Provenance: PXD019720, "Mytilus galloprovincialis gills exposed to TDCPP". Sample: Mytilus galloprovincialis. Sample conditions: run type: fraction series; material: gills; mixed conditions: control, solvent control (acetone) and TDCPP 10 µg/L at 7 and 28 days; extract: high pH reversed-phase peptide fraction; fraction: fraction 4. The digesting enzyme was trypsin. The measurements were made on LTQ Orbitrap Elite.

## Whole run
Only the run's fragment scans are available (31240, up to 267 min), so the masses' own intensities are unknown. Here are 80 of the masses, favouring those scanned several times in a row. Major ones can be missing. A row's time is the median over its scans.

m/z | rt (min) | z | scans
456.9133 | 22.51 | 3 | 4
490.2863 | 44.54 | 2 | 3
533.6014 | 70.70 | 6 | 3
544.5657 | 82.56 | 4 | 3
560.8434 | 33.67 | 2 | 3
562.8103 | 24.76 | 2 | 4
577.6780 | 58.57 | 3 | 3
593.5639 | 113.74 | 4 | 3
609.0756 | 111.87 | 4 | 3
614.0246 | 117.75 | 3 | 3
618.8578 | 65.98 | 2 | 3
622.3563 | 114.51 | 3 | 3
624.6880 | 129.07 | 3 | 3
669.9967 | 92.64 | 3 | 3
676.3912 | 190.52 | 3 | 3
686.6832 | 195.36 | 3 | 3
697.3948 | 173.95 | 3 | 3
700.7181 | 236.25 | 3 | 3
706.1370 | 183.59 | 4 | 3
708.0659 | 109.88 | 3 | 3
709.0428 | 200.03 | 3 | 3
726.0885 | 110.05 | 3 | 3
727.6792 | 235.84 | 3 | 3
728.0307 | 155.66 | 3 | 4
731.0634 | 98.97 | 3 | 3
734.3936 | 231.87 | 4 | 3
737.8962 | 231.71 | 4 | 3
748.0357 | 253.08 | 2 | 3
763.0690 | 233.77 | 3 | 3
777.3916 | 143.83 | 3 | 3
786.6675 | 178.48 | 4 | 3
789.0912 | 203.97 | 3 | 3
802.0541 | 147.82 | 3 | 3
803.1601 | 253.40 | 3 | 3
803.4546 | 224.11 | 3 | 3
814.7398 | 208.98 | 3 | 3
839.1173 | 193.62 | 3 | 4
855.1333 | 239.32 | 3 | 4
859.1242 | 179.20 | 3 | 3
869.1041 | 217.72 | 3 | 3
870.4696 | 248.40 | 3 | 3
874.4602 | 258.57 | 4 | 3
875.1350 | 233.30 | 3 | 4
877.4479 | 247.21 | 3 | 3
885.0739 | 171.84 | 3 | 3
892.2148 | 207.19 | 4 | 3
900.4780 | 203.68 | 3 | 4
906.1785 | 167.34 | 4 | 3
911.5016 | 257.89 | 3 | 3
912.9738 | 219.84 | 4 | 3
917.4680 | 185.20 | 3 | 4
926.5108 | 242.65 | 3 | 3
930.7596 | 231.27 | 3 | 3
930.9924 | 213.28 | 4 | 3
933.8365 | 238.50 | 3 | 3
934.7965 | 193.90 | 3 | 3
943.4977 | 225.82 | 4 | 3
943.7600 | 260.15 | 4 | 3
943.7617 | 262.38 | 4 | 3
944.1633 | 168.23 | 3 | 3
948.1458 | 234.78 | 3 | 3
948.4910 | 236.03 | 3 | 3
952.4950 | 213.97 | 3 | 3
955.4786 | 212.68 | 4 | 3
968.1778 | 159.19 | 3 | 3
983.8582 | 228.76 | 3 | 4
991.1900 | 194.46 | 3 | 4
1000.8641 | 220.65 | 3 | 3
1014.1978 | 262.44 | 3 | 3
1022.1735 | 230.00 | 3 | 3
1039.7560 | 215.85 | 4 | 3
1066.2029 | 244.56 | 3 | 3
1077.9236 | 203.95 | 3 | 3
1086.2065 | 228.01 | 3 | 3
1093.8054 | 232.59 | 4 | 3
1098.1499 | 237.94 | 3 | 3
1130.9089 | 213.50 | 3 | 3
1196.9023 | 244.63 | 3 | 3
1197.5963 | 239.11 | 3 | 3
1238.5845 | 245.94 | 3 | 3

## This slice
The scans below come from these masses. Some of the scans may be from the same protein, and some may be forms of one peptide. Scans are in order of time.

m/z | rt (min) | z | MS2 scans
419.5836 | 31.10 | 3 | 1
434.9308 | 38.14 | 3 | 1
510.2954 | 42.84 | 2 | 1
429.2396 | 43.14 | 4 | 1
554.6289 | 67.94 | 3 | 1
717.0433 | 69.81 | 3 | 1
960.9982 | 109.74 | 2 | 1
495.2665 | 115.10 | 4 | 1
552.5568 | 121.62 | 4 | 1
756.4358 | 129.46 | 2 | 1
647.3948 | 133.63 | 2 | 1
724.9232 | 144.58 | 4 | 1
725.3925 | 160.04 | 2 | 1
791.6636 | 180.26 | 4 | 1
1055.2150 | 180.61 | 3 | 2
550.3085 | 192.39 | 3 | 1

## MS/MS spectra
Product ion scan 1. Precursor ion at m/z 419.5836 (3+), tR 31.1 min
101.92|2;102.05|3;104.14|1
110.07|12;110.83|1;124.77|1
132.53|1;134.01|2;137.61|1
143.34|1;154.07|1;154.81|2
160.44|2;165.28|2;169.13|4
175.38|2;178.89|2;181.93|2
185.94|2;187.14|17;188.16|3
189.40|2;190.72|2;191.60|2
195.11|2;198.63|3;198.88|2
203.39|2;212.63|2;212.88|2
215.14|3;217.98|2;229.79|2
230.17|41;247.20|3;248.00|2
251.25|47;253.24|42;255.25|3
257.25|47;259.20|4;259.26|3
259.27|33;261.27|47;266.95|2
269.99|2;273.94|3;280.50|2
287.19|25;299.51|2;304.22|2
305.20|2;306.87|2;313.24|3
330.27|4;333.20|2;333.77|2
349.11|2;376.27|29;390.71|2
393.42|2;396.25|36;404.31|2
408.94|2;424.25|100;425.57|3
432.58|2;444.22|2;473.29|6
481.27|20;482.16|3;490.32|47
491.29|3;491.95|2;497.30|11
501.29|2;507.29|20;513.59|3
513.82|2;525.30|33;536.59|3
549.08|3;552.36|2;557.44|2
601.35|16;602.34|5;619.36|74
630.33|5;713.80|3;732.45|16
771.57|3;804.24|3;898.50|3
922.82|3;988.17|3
First choice: (tmt)-GHTIENK(tmt) (prob. 0.99)
From: EF-hand domain-containing protein (MGAL_10B074860, A0A8B6GHU1)
Identified fragments: [(424.25, "b2"), (619.36, "y3"), (490.32, "y2"), (230.17, "intact tag"), (396.25, "a2"), (525.30, "b3"), (376.27, "y1"), (287.19, "b1"), (507.29, "b3-H2O"), (187.14, "internal TI-CO"), (601.35, "y3-H2O"), (732.45, "y4"), (110.07, "imm H"), (497.30, "a3"), (473.29, "y2-NH3"), (602.34, "y3-NH3"), (259.20, "a1"), (215.14, "internal TI"), (102.05, "imm E"), (212.63, "b2++")]

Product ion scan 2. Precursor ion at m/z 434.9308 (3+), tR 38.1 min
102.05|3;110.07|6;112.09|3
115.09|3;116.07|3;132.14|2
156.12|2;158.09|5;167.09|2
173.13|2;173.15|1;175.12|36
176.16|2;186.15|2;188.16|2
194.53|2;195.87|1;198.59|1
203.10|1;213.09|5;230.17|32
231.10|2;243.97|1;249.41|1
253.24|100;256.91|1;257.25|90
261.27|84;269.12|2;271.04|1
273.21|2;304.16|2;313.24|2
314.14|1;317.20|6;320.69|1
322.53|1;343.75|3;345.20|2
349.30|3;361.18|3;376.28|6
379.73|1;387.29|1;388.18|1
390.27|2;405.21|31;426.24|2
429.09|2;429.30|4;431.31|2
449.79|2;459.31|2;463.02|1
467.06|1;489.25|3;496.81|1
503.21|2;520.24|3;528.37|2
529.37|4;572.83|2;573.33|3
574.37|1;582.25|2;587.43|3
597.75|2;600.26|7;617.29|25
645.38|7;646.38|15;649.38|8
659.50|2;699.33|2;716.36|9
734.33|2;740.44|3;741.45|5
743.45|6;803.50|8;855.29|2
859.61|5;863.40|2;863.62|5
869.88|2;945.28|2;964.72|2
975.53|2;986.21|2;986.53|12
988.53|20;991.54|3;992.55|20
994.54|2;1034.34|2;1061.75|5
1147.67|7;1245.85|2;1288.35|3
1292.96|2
First choice: (tmt)-K(tmt)VPDTER (prob. 0.99)
From: a variant or close relative of EF-hand domain-containing protein (MGAL_10B074860, A0A8B6GHU1)
Identified fragments: [(175.12, "y1"), (230.17, "intact tag"), (405.21, "y3"), (617.29, "y5"), (716.36, "y6"), (600.26, "y5-NH3"), (158.09, "y1-NH3"), (112.09, "imm R-NH3"), (587.43, "b1"), (102.05, "imm E"), (520.24, "y4"), (343.75, "b2++"), (503.21, "y4-NH3"), (449.79, "b4++"), (304.16, "y2"), (699.33, "y6-NH3"), (388.18, "y3-NH3")]

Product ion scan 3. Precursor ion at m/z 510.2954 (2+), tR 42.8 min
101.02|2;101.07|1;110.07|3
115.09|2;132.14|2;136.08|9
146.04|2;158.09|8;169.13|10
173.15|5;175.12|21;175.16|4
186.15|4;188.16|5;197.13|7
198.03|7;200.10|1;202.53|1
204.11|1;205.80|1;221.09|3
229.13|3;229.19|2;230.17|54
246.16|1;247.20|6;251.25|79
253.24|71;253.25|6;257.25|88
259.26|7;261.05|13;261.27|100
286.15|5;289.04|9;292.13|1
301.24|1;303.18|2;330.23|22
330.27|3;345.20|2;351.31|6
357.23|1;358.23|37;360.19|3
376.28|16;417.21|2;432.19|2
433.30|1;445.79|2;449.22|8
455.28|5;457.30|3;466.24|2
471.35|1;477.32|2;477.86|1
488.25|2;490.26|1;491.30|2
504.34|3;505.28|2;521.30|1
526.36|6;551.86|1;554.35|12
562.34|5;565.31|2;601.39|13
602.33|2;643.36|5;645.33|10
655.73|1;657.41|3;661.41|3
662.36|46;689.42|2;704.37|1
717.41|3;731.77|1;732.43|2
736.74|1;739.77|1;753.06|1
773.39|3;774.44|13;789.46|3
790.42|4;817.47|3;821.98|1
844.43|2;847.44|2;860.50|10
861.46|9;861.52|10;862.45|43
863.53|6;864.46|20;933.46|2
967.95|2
First choice: (tmt)-QPVYGAR (prob. 0.99)
From: EF-hand domain-containing protein (MGAL_10B074860, A0A8B6GHU1)
Identified fragments: [(230.17, "intact tag"), (662.36, "y6"), (358.23, "b1"), (330.23, "a1"), (175.12, "y1"), (774.44, "b5"), (554.35, "b3"), (645.33, "y6-NH3"), (136.08, "imm Y"), (158.09, "y1-NH3"), (449.22, "y4-NH3"), (526.36, "a3"), (286.15, "y3-NH3"), (455.28, "b2"), (360.19, "internal PVY"), (229.13, "y2-NH3"), (717.41, "b4"), (488.25, "internal PVYGA"), (466.24, "y4"), (417.21, "internal PVYG"), (565.31, "y5"), (303.18, "y3"), (689.42, "a4"), (292.13, "internal YGA"), (101.07, "imm Q"), (246.16, "y2")]

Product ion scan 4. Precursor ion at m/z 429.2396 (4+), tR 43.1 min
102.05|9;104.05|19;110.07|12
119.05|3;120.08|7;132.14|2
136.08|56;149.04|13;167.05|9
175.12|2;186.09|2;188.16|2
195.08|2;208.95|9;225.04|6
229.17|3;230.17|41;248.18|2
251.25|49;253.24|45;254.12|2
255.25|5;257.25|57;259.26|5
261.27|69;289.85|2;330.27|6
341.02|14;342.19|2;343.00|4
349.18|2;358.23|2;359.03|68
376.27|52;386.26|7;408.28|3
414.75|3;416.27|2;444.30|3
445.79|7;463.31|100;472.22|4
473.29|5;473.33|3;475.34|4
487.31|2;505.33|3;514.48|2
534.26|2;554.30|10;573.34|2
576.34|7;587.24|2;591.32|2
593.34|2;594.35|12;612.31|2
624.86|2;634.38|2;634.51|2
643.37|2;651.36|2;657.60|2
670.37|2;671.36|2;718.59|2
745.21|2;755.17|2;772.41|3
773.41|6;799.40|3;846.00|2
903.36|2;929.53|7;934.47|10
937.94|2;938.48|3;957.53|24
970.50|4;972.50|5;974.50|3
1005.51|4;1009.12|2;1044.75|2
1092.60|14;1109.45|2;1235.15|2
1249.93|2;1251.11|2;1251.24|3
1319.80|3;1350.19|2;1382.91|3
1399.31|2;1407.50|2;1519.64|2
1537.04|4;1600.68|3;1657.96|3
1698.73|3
First choice: ANRK(tmt)EEYMSK(tmt) (prob. 0.99)
From: EF-hand domain-containing protein (MGAL_10B074860, A0A8B6GHU1)
Identified fragments: [(463.31, "y2"), (136.08, "imm Y"), (376.27, "y1"), (230.17, "intact tag"), (957.53, "b6"), (104.05, "imm M"), (594.35, "y3"), (102.05, "imm E"), (929.53, "a6"), (576.34, "y3-H2O"), (414.75, "b5++"), (186.09, "b2"), (342.19, "b3")]

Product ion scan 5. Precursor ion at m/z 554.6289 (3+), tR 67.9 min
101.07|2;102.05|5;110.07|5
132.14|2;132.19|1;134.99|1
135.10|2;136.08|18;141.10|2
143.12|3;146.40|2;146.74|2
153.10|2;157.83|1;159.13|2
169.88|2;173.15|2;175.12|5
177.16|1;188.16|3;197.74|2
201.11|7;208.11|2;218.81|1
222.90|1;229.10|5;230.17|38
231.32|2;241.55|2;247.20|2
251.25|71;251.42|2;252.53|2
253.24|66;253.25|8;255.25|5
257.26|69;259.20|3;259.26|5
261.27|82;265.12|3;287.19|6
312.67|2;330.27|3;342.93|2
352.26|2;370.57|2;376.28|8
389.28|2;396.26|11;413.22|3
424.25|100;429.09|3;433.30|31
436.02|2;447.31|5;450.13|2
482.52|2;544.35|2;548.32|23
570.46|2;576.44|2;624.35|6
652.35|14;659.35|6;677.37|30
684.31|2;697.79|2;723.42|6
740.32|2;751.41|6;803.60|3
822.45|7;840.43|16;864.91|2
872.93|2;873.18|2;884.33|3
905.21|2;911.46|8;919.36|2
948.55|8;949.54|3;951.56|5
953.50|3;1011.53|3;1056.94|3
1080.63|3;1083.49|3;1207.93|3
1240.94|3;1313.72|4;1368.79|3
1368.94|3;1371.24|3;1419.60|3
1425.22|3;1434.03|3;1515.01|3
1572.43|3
First choice: (tmt)-GHPMVAYEDGK(tmt) (prob. 0.99)
From: Peroxidase (MGAL_10B059459, A0A8B6GSJ9)
Identified fragments: [(424.25, "b2"), (230.17, "intact tag"), (433.30, "y2"), (677.37, "y4"), (548.32, "y3"), (136.08, "imm Y"), (840.43, "y5"), (652.35, "b4"), (396.26, "a2"), (911.46, "y6"), (376.28, "y1"), (822.45, "b6"), (287.19, "b1"), (751.41, "b5"), (723.42, "a5"), (624.35, "a4"), (659.35, "y4-H2O"), (102.05, "imm E"), (110.07, "imm H"), (259.20, "a1")]

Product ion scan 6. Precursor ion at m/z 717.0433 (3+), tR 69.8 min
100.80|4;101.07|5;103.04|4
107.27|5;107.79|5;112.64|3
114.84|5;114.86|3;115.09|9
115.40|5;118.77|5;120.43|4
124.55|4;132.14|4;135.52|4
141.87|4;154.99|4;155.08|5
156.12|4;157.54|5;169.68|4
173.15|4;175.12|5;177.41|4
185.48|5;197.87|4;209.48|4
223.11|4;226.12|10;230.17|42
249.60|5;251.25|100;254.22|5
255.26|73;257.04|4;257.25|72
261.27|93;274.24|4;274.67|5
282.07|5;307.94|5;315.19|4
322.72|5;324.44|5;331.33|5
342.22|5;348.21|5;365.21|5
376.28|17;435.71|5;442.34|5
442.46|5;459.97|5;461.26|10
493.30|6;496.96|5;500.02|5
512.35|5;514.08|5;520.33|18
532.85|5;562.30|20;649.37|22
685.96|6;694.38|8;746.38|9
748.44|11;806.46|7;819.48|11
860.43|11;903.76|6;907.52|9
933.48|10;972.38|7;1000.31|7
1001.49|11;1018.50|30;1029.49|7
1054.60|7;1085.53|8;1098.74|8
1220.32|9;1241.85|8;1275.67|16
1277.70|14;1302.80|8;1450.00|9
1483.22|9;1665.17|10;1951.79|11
First choice: (tmt)-SGSTPSGGTGPQSAVEGSK(tmt) (prob. 0.99)
From: Uncharacterized protein (MGAL_10B013252, A0A8B6GPB5)
Identified fragments: [(230.17, "intact tag"), (1018.50, "b10"), (649.37, "y4"), (562.30, "b4"), (520.33, "y3"), (376.28, "y1"), (860.43, "b8"), (819.48, "y6"), (748.44, "y5"), (461.26, "b3"), (746.38, "b6"), (101.07, "imm Q")]

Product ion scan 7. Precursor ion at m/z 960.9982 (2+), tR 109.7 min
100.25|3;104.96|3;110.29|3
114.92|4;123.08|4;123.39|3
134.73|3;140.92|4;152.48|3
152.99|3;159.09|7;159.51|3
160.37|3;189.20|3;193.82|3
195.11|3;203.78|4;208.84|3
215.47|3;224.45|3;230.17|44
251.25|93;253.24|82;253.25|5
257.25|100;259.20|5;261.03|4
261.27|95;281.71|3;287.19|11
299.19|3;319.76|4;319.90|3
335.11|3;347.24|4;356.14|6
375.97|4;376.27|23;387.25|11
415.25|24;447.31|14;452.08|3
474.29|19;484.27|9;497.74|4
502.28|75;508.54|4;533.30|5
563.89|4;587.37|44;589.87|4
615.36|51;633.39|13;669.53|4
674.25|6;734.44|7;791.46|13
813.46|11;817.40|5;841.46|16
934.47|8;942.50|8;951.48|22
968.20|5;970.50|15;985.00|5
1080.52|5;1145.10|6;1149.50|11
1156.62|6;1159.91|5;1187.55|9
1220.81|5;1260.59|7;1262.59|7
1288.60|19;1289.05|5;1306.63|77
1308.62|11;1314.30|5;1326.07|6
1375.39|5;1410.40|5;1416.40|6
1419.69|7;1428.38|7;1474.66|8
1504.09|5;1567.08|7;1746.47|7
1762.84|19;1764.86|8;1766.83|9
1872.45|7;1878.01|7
First choice: (tmt)-GQSLPEEC(cam)GTWAK(tmt) (prob. 0.99)
From: EF-hand domain-containing protein (MGAL_10B074860, A0A8B6GHU1)
Identified fragments: [(1306.63, "y9"), (502.28, "b3"), (615.36, "b4"), (230.17, "intact tag"), (587.37, "a4"), (415.25, "b2"), (376.27, "y1"), (951.48, "y6"), (1288.60, "b10"), (474.29, "a3"), (841.46, "b6"), (970.50, "b7"), (447.31, "y2"), (633.39, "y3"), (791.46, "y5"), (813.46, "a6"), (287.19, "b1"), (387.25, "a2"), (1187.55, "b9"), (484.27, "b3-H2O"), (942.50, "a7"), (1474.66, "b11"), (934.47, "y6-NH3"), (159.09, "imm W"), (1419.69, "y10"), (734.44, "y4"), (356.14, "internal PEE"), (674.25, "internal PEEC(cam)GT"), (1080.52, "y7"), (259.20, "a1")]

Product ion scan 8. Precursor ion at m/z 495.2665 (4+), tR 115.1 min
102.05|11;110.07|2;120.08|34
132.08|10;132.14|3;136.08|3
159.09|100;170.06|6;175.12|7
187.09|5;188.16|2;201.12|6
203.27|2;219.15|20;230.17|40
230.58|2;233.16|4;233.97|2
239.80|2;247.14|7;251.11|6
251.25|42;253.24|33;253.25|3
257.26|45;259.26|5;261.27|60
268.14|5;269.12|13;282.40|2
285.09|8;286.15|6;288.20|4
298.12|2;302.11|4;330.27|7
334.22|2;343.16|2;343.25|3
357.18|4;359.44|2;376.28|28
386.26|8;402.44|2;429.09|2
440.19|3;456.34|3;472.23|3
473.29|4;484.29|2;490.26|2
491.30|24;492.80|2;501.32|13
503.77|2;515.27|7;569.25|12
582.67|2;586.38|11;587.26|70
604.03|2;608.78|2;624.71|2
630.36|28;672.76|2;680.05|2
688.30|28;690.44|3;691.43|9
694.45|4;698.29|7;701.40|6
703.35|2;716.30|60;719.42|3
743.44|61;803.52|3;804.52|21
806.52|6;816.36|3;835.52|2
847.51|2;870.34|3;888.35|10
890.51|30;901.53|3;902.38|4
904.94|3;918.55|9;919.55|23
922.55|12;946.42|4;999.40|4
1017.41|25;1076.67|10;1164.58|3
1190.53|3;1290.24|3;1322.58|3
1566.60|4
First choice: ERWDEWDLK(tmt)DK(tmt) (prob. 0.99)
From: EF-hand domain-containing protein (MGAL_10B074860, A0A8B6GHU1)
Identified fragments: [(159.09, "imm W"), (587.26, "b4"), (716.30, "b5"), (230.17, "intact tag"), (688.30, "a5"), (376.28, "y1"), (1017.41, "b7"), (491.30, "y2"), (269.12, "b2-NH3"), (569.25, "b4-H2O"), (586.38, "internal DLK(tmt)"), (102.05, "a1"), (1076.67, "y5"), (698.29, "b5-H2O"), (701.40, "internal DLK(tmt)D"), (286.15, "b2"), (268.14, "b2-H2O"), (999.40, "b7-H2O"), (473.29, "y2-H2O"), (902.38, "b6"), (472.23, "b3")]

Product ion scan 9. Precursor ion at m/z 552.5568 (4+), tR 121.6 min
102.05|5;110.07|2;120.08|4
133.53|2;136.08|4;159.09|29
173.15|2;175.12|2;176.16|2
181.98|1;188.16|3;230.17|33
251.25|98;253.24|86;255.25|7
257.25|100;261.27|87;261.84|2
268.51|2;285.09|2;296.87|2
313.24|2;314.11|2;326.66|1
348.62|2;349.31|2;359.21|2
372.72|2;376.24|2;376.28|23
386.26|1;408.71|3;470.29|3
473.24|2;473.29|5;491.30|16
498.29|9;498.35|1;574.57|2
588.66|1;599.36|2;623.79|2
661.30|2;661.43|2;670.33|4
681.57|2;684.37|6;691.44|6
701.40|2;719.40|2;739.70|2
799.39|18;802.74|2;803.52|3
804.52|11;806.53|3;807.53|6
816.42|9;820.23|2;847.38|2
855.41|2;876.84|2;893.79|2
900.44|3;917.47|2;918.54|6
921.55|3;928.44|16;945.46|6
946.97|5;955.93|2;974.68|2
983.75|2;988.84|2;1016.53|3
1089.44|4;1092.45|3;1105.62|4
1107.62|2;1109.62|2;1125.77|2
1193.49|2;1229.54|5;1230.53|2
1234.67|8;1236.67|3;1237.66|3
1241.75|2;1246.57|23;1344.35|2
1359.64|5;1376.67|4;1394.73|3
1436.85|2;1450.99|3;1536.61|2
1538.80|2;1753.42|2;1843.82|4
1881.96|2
Against scan 8, the neutral mass is about 229.16 Da heavier. Recurring here: scan 8's y1 and y2. Moved by the same mass: scan 8's b3 to 701.40, b4 to 816.42, b5 to 945.46, b7 to 1246.57.
First choice: (tmt)-ERWDEWDLK(tmt)DK(tmt) (prob. 0.99)
From: EF-hand domain-containing protein (MGAL_10B074860, A0A8B6GHU1)
Identified fragments: [(230.17, "intact tag"), (159.09, "imm W"), (376.28, "y1"), (1246.57, "b7"), (799.39, "b4-NH3"), (928.44, "b5-NH3"), (491.30, "y2"), (498.29, "b2-NH3"), (816.42, "b4"), (684.37, "b3-NH3"), (945.46, "b5"), (1229.54, "b7-NH3"), (102.05, "imm E"), (1359.64, "b8"), (473.29, "y2-H2O"), (408.71, "b4++"), (473.24, "b5++"), (359.21, "b1"), (701.40, "b3"), (623.79, "b7++"), (917.47, "a5")]

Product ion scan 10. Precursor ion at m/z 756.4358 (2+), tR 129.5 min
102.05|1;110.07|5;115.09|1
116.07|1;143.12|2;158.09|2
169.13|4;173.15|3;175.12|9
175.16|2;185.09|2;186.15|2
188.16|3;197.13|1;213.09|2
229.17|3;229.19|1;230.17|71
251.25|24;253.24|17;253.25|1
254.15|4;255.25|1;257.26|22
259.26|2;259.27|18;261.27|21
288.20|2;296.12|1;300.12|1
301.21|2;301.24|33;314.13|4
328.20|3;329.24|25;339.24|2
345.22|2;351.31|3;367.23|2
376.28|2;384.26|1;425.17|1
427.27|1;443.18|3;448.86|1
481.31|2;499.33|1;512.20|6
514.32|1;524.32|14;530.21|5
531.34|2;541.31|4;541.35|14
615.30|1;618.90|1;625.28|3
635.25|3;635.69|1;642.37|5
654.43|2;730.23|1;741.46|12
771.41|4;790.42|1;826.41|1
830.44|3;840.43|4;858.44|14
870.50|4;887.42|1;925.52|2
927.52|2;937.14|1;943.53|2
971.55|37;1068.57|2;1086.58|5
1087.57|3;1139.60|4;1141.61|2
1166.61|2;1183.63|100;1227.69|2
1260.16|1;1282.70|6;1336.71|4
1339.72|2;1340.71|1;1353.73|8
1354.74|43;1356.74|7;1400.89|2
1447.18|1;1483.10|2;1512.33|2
First choice: (tmt)-VPDTESIPVGLR (prob. 0.99)
From: EF-hand domain-containing protein (MGAL_10B074860, A0A8B6GHU1)
Identified fragments: [(1183.63, "y11"), (230.17, "intact tag"), (971.55, "y9"), (301.24, "a1"), (329.24, "b1"), (524.32, "y5-NH3"), (541.35, "y5"), (858.44, "b6"), (741.46, "y7"), (175.12, "y1"), (530.21, "internal PDTES"), (1086.58, "y10"), (642.37, "b4"), (840.43, "b6-H2O"), (254.15, "internal PVG"), (870.50, "y8"), (771.41, "b5"), (169.13, "internal PV-CO"), (314.13, "internal PDT"), (443.18, "internal PDTE"), (328.20, "y3-NH3"), (830.44, "a6"), (367.23, "internal IPVG"), (158.09, "y1-NH3"), (654.43, "y6"), (288.20, "y2"), (213.09, "internal PD"), (1166.61, "y11-NH3"), (1068.57, "b8"), (345.22, "y3"), (185.09, "internal PD-CO"), (296.12, "internal PDT-H2O"), (197.13, "internal PV"), (427.27, "y4-NH3"), (102.05, "imm E")]

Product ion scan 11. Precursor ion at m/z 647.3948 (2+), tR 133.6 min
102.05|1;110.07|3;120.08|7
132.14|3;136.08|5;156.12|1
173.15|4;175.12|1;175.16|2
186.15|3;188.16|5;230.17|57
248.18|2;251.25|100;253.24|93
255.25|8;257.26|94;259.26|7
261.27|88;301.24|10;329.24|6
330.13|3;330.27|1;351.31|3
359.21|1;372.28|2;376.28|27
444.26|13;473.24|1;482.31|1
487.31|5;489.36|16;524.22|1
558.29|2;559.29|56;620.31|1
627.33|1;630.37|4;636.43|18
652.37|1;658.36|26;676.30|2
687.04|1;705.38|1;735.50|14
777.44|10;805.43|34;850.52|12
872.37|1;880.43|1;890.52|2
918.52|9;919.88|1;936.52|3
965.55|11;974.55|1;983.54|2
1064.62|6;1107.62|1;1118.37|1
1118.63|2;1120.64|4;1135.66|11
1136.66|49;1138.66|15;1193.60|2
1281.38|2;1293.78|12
First choice: (tmt)-VDDVFIK(tmt) (prob. 0.99)
From: EF-hand domain-containing protein (MGAL_10B074860, A0A8B6GHU1)
Identified fragments: [(230.17, "intact tag"), (559.29, "b3"), (805.43, "b5"), (376.28, "y1"), (658.36, "b4"), (636.43, "y3"), (489.36, "y2"), (735.50, "y4"), (444.26, "b2"), (850.52, "y5"), (1293.78, "parent"), (965.55, "y6"), (301.24, "a1"), (777.44, "a5"), (918.52, "b6"), (120.08, "imm F"), (329.24, "b1"), (630.37, "a4"), (330.13, "internal DDV"), (890.52, "a6")]

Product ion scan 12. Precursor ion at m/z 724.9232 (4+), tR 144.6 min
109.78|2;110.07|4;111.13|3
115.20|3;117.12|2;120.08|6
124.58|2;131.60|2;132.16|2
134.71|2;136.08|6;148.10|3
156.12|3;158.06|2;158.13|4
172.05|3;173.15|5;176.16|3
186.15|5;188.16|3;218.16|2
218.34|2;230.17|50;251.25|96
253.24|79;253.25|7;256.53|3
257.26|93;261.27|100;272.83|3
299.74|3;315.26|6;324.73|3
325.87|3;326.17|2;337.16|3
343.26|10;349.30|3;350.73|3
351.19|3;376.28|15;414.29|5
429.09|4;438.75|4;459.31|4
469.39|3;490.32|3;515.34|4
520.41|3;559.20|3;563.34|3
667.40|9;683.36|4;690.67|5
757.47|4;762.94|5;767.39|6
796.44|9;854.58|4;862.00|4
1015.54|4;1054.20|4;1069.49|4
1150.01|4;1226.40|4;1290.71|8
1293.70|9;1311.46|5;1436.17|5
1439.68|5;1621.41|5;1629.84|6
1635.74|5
First choice: (tmt)-LATLEEEK(tmt)EELK(tmt)EYQK(tmt) (prob. 0.90)
From: Structural maintenance of chromosomes protein 3 (MGAL_10B008175, A0A8B6GUQ1)
Identified fragments: [(230.17, "intact tag"), (376.28, "y1"), (343.26, "b1"), (796.44, "y4"), (667.40, "y3"), (315.26, "a1"), (136.08, "imm Y"), (414.29, "b2"), (762.94, "y8++"), (757.47, "b5"), (1015.54, "b7"), (515.34, "b3")]

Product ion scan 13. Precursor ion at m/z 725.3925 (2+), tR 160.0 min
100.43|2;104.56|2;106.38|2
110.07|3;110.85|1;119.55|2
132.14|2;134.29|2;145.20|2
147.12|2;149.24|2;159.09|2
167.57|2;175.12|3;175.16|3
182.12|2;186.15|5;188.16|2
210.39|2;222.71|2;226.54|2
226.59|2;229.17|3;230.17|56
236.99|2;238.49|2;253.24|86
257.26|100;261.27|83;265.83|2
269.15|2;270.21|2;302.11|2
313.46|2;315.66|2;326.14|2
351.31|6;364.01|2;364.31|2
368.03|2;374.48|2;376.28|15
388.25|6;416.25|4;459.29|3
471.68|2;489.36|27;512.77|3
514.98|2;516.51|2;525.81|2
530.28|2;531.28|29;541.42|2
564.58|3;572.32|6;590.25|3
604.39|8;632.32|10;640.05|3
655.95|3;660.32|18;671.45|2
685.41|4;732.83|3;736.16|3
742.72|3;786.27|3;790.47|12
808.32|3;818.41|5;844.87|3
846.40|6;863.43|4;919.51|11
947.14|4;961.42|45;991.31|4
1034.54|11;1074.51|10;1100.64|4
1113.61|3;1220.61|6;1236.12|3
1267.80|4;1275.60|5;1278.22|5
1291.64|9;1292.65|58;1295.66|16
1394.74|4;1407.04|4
First choice: (tmt)-WDEWDLK(tmt) (prob. 0.99)
From: EF-hand domain-containing protein (MGAL_10B074860, A0A8B6GHU1)
Identified fragments: [(230.17, "intact tag"), (961.42, "b5"), (531.28, "b2"), (489.36, "y2"), (660.32, "b3"), (376.28, "y1"), (790.47, "y4"), (919.51, "y5"), (1034.54, "y6"), (632.32, "a3"), (1074.51, "b6"), (604.39, "y3"), (388.25, "a1"), (846.40, "b4"), (818.41, "a4"), (416.25, "b1"), (159.09, "imm W")]

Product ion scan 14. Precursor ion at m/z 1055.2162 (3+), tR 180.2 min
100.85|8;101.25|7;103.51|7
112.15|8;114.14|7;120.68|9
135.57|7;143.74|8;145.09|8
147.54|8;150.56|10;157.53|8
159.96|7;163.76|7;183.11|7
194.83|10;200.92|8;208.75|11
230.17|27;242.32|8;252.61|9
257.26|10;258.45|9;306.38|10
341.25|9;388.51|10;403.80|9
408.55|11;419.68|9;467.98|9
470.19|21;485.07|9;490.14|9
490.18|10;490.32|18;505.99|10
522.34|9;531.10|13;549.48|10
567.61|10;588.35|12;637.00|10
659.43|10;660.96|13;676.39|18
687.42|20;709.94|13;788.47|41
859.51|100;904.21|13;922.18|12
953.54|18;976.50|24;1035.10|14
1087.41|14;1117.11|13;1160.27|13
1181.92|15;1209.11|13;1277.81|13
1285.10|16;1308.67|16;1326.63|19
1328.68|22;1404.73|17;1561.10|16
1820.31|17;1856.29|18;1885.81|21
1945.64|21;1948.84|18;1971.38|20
First choice: (tmt)-ISTGVTAPENEVFIESGNLGDQWNK(tmt) (prob. 0.90)
From: Uncharacterized protein (MGAL_10B013252, A0A8B6GPB5)
Identified fragments: [(859.51, "b7"), (788.47, "b6"), (230.17, "intact tag"), (976.50, "y6"), (1328.68, "b11"), (470.19, "internal PENE"), (687.42, "b5"), (676.39, "y3"), (490.32, "y2"), (588.35, "b4"), (659.43, "a5")]

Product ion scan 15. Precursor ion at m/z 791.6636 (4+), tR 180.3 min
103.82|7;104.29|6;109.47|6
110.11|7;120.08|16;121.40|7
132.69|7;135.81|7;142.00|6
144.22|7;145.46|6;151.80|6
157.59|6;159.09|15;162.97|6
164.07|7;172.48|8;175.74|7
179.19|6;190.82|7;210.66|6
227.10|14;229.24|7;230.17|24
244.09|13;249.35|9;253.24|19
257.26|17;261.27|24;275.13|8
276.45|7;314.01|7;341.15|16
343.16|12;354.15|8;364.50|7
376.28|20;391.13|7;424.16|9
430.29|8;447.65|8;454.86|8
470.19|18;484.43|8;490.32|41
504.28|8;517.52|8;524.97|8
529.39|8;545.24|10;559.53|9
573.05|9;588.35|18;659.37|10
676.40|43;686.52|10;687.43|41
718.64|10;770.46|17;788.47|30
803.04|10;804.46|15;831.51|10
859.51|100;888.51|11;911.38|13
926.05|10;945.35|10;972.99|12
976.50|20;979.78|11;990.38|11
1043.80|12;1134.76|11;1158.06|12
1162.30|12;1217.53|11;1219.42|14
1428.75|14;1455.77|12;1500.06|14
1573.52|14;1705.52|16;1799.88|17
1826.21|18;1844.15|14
Same neutral mass as scan 14, in a different charge state and at about the same time. Shared peaks include that scan's b4, b5, b6, b7, y2, y3 and y6.
First choice: (tmt)-ISTGVTAPENEVFIESGNLGDQWNK(tmt) (prob. 0.90)
From: Uncharacterized protein (MGAL_10B013252, A0A8B6GPB5)
Identified fragments: [(859.51, "b7"), (676.40, "y3"), (490.32, "y2"), (687.43, "b5"), (788.47, "b6"), (230.17, "intact tag"), (976.50, "y6"), (376.28, "y1"), (588.35, "b4"), (470.19, "internal PENE"), (770.46, "b6-H2O"), (341.15, "internal PEN"), (120.08, "imm F"), (804.46, "y4"), (159.09, "imm W"), (343.16, "internal NEV"), (659.37, "y3-NH3"), (831.51, "a7"), (430.29, "b2")]

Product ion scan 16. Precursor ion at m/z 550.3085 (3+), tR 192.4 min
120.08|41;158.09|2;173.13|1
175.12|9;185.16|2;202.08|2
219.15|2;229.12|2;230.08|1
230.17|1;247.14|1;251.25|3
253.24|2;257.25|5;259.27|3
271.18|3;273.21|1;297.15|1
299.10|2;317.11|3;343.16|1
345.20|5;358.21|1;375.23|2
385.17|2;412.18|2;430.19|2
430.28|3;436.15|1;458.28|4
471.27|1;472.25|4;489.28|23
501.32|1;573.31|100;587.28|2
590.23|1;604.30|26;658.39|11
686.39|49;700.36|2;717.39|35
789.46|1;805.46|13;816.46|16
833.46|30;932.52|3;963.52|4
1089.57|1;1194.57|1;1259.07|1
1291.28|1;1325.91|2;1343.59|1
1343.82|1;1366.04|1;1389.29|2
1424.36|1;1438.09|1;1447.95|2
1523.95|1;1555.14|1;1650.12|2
First choice: (tmt)-DLDLFVLDNSIR (prob. 0.99)
From: EF-hand domain-containing protein (MGAL_10B074860, A0A8B6GHU1)
Identified fragments: [(573.31, "b3"), (686.39, "b4"), (120.08, "imm F"), (717.39, "y6"), (833.46, "b5"), (604.30, "y5"), (489.28, "y4"), (816.46, "y7"), (805.46, "a5"), (658.39, "a4"), (175.12, "y1"), (345.20, "b1"), (458.28, "b2"), (963.52, "y8"), (472.25, "y4-NH3"), (932.52, "b6"), (271.18, "y2-NH3"), (317.11, "internal DNS"), (430.28, "a2"), (587.28, "y5-NH3"), (375.23, "y3"), (158.09, "y1-NH3"), (229.12, "internal LD"), (219.15, "internal FV-CO"), (299.10, "internal DNS-H2O"), (202.08, "internal NS"), (700.36, "y6-NH3"), (430.19, "internal LDNS"), (230.17, "intact tag"), (358.21, "y3-NH3"), (230.08, "internal DN"), (343.16, "internal LDN"), (247.14, "internal FV"), (471.27, "y4-H2O")]

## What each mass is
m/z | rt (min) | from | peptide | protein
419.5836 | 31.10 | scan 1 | (tmt)-GHTIENK(tmt) | EF-hand domain-containing protein (A0A8B6GHU1)
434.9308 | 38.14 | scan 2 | (tmt)-K(tmt)VPDTER | a variant or close relative of EF-hand domain-containing protein (A0A8B6GHU1)
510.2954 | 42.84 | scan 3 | (tmt)-QPVYGAR | EF-hand domain-containing protein (A0A8B6GHU1)
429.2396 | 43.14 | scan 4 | ANRK(tmt)EEYMSK(tmt) | EF-hand domain-containing protein (A0A8B6GHU1)
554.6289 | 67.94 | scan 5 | (tmt)-GHPMVAYEDGK(tmt) | Peroxidase (A0A8B6GSJ9)
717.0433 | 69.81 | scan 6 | (tmt)-SGSTPSGGTGPQSAVEGSK(tmt) | Uncharacterized protein (A0A8B6GPB5)
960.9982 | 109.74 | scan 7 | (tmt)-GQSLPEEC(cam)GTWAK(tmt) | EF-hand domain-containing protein (A0A8B6GHU1)
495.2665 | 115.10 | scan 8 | ERWDEWDLK(tmt)DK(tmt) | EF-hand domain-containing protein (A0A8B6GHU1)
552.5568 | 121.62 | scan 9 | (tmt)-ERWDEWDLK(tmt)DK(tmt) | EF-hand domain-containing protein (A0A8B6GHU1)
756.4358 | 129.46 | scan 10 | (tmt)-VPDTESIPVGLR | EF-hand domain-containing protein (A0A8B6GHU1)
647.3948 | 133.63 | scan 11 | (tmt)-VDDVFIK(tmt) | EF-hand domain-containing protein (A0A8B6GHU1)
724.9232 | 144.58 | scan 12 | (tmt)-LATLEEEK(tmt)EELK(tmt)EYQK(tmt) | Structural maintenance of chromosomes protein 3 (A0A8B6GUQ1)
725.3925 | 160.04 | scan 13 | (tmt)-WDEWDLK(tmt) | EF-hand domain-containing protein (A0A8B6GHU1)
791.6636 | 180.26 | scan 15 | (tmt)-ISTGVTAPENEVFIESGNLGDQWNK(tmt) | Uncharacterized protein (A0A8B6GPB5)
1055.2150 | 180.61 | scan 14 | (tmt)-ISTGVTAPENEVFIESGNLGDQWNK(tmt) | Uncharacterized protein (A0A8B6GPB5)
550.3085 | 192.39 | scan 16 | (tmt)-DLDLFVLDNSIR | EF-hand domain-containing protein (A0A8B6GHU1)

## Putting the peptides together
- Scans 1, 2, 3, 4, 7, 8, 9, 10, 11, 13 and 16: 10 peptides of EF-hand domain-containing protein (MGAL_10B074860, A0A8B6GHU1) or of its close relatives.
- Scans 6, 14 and 15: 2 peptides of Uncharacterized protein (MGAL_10B013252, A0A8B6GPB5). These scans cover residues 185-203 and 251-275 of its 1041 residues.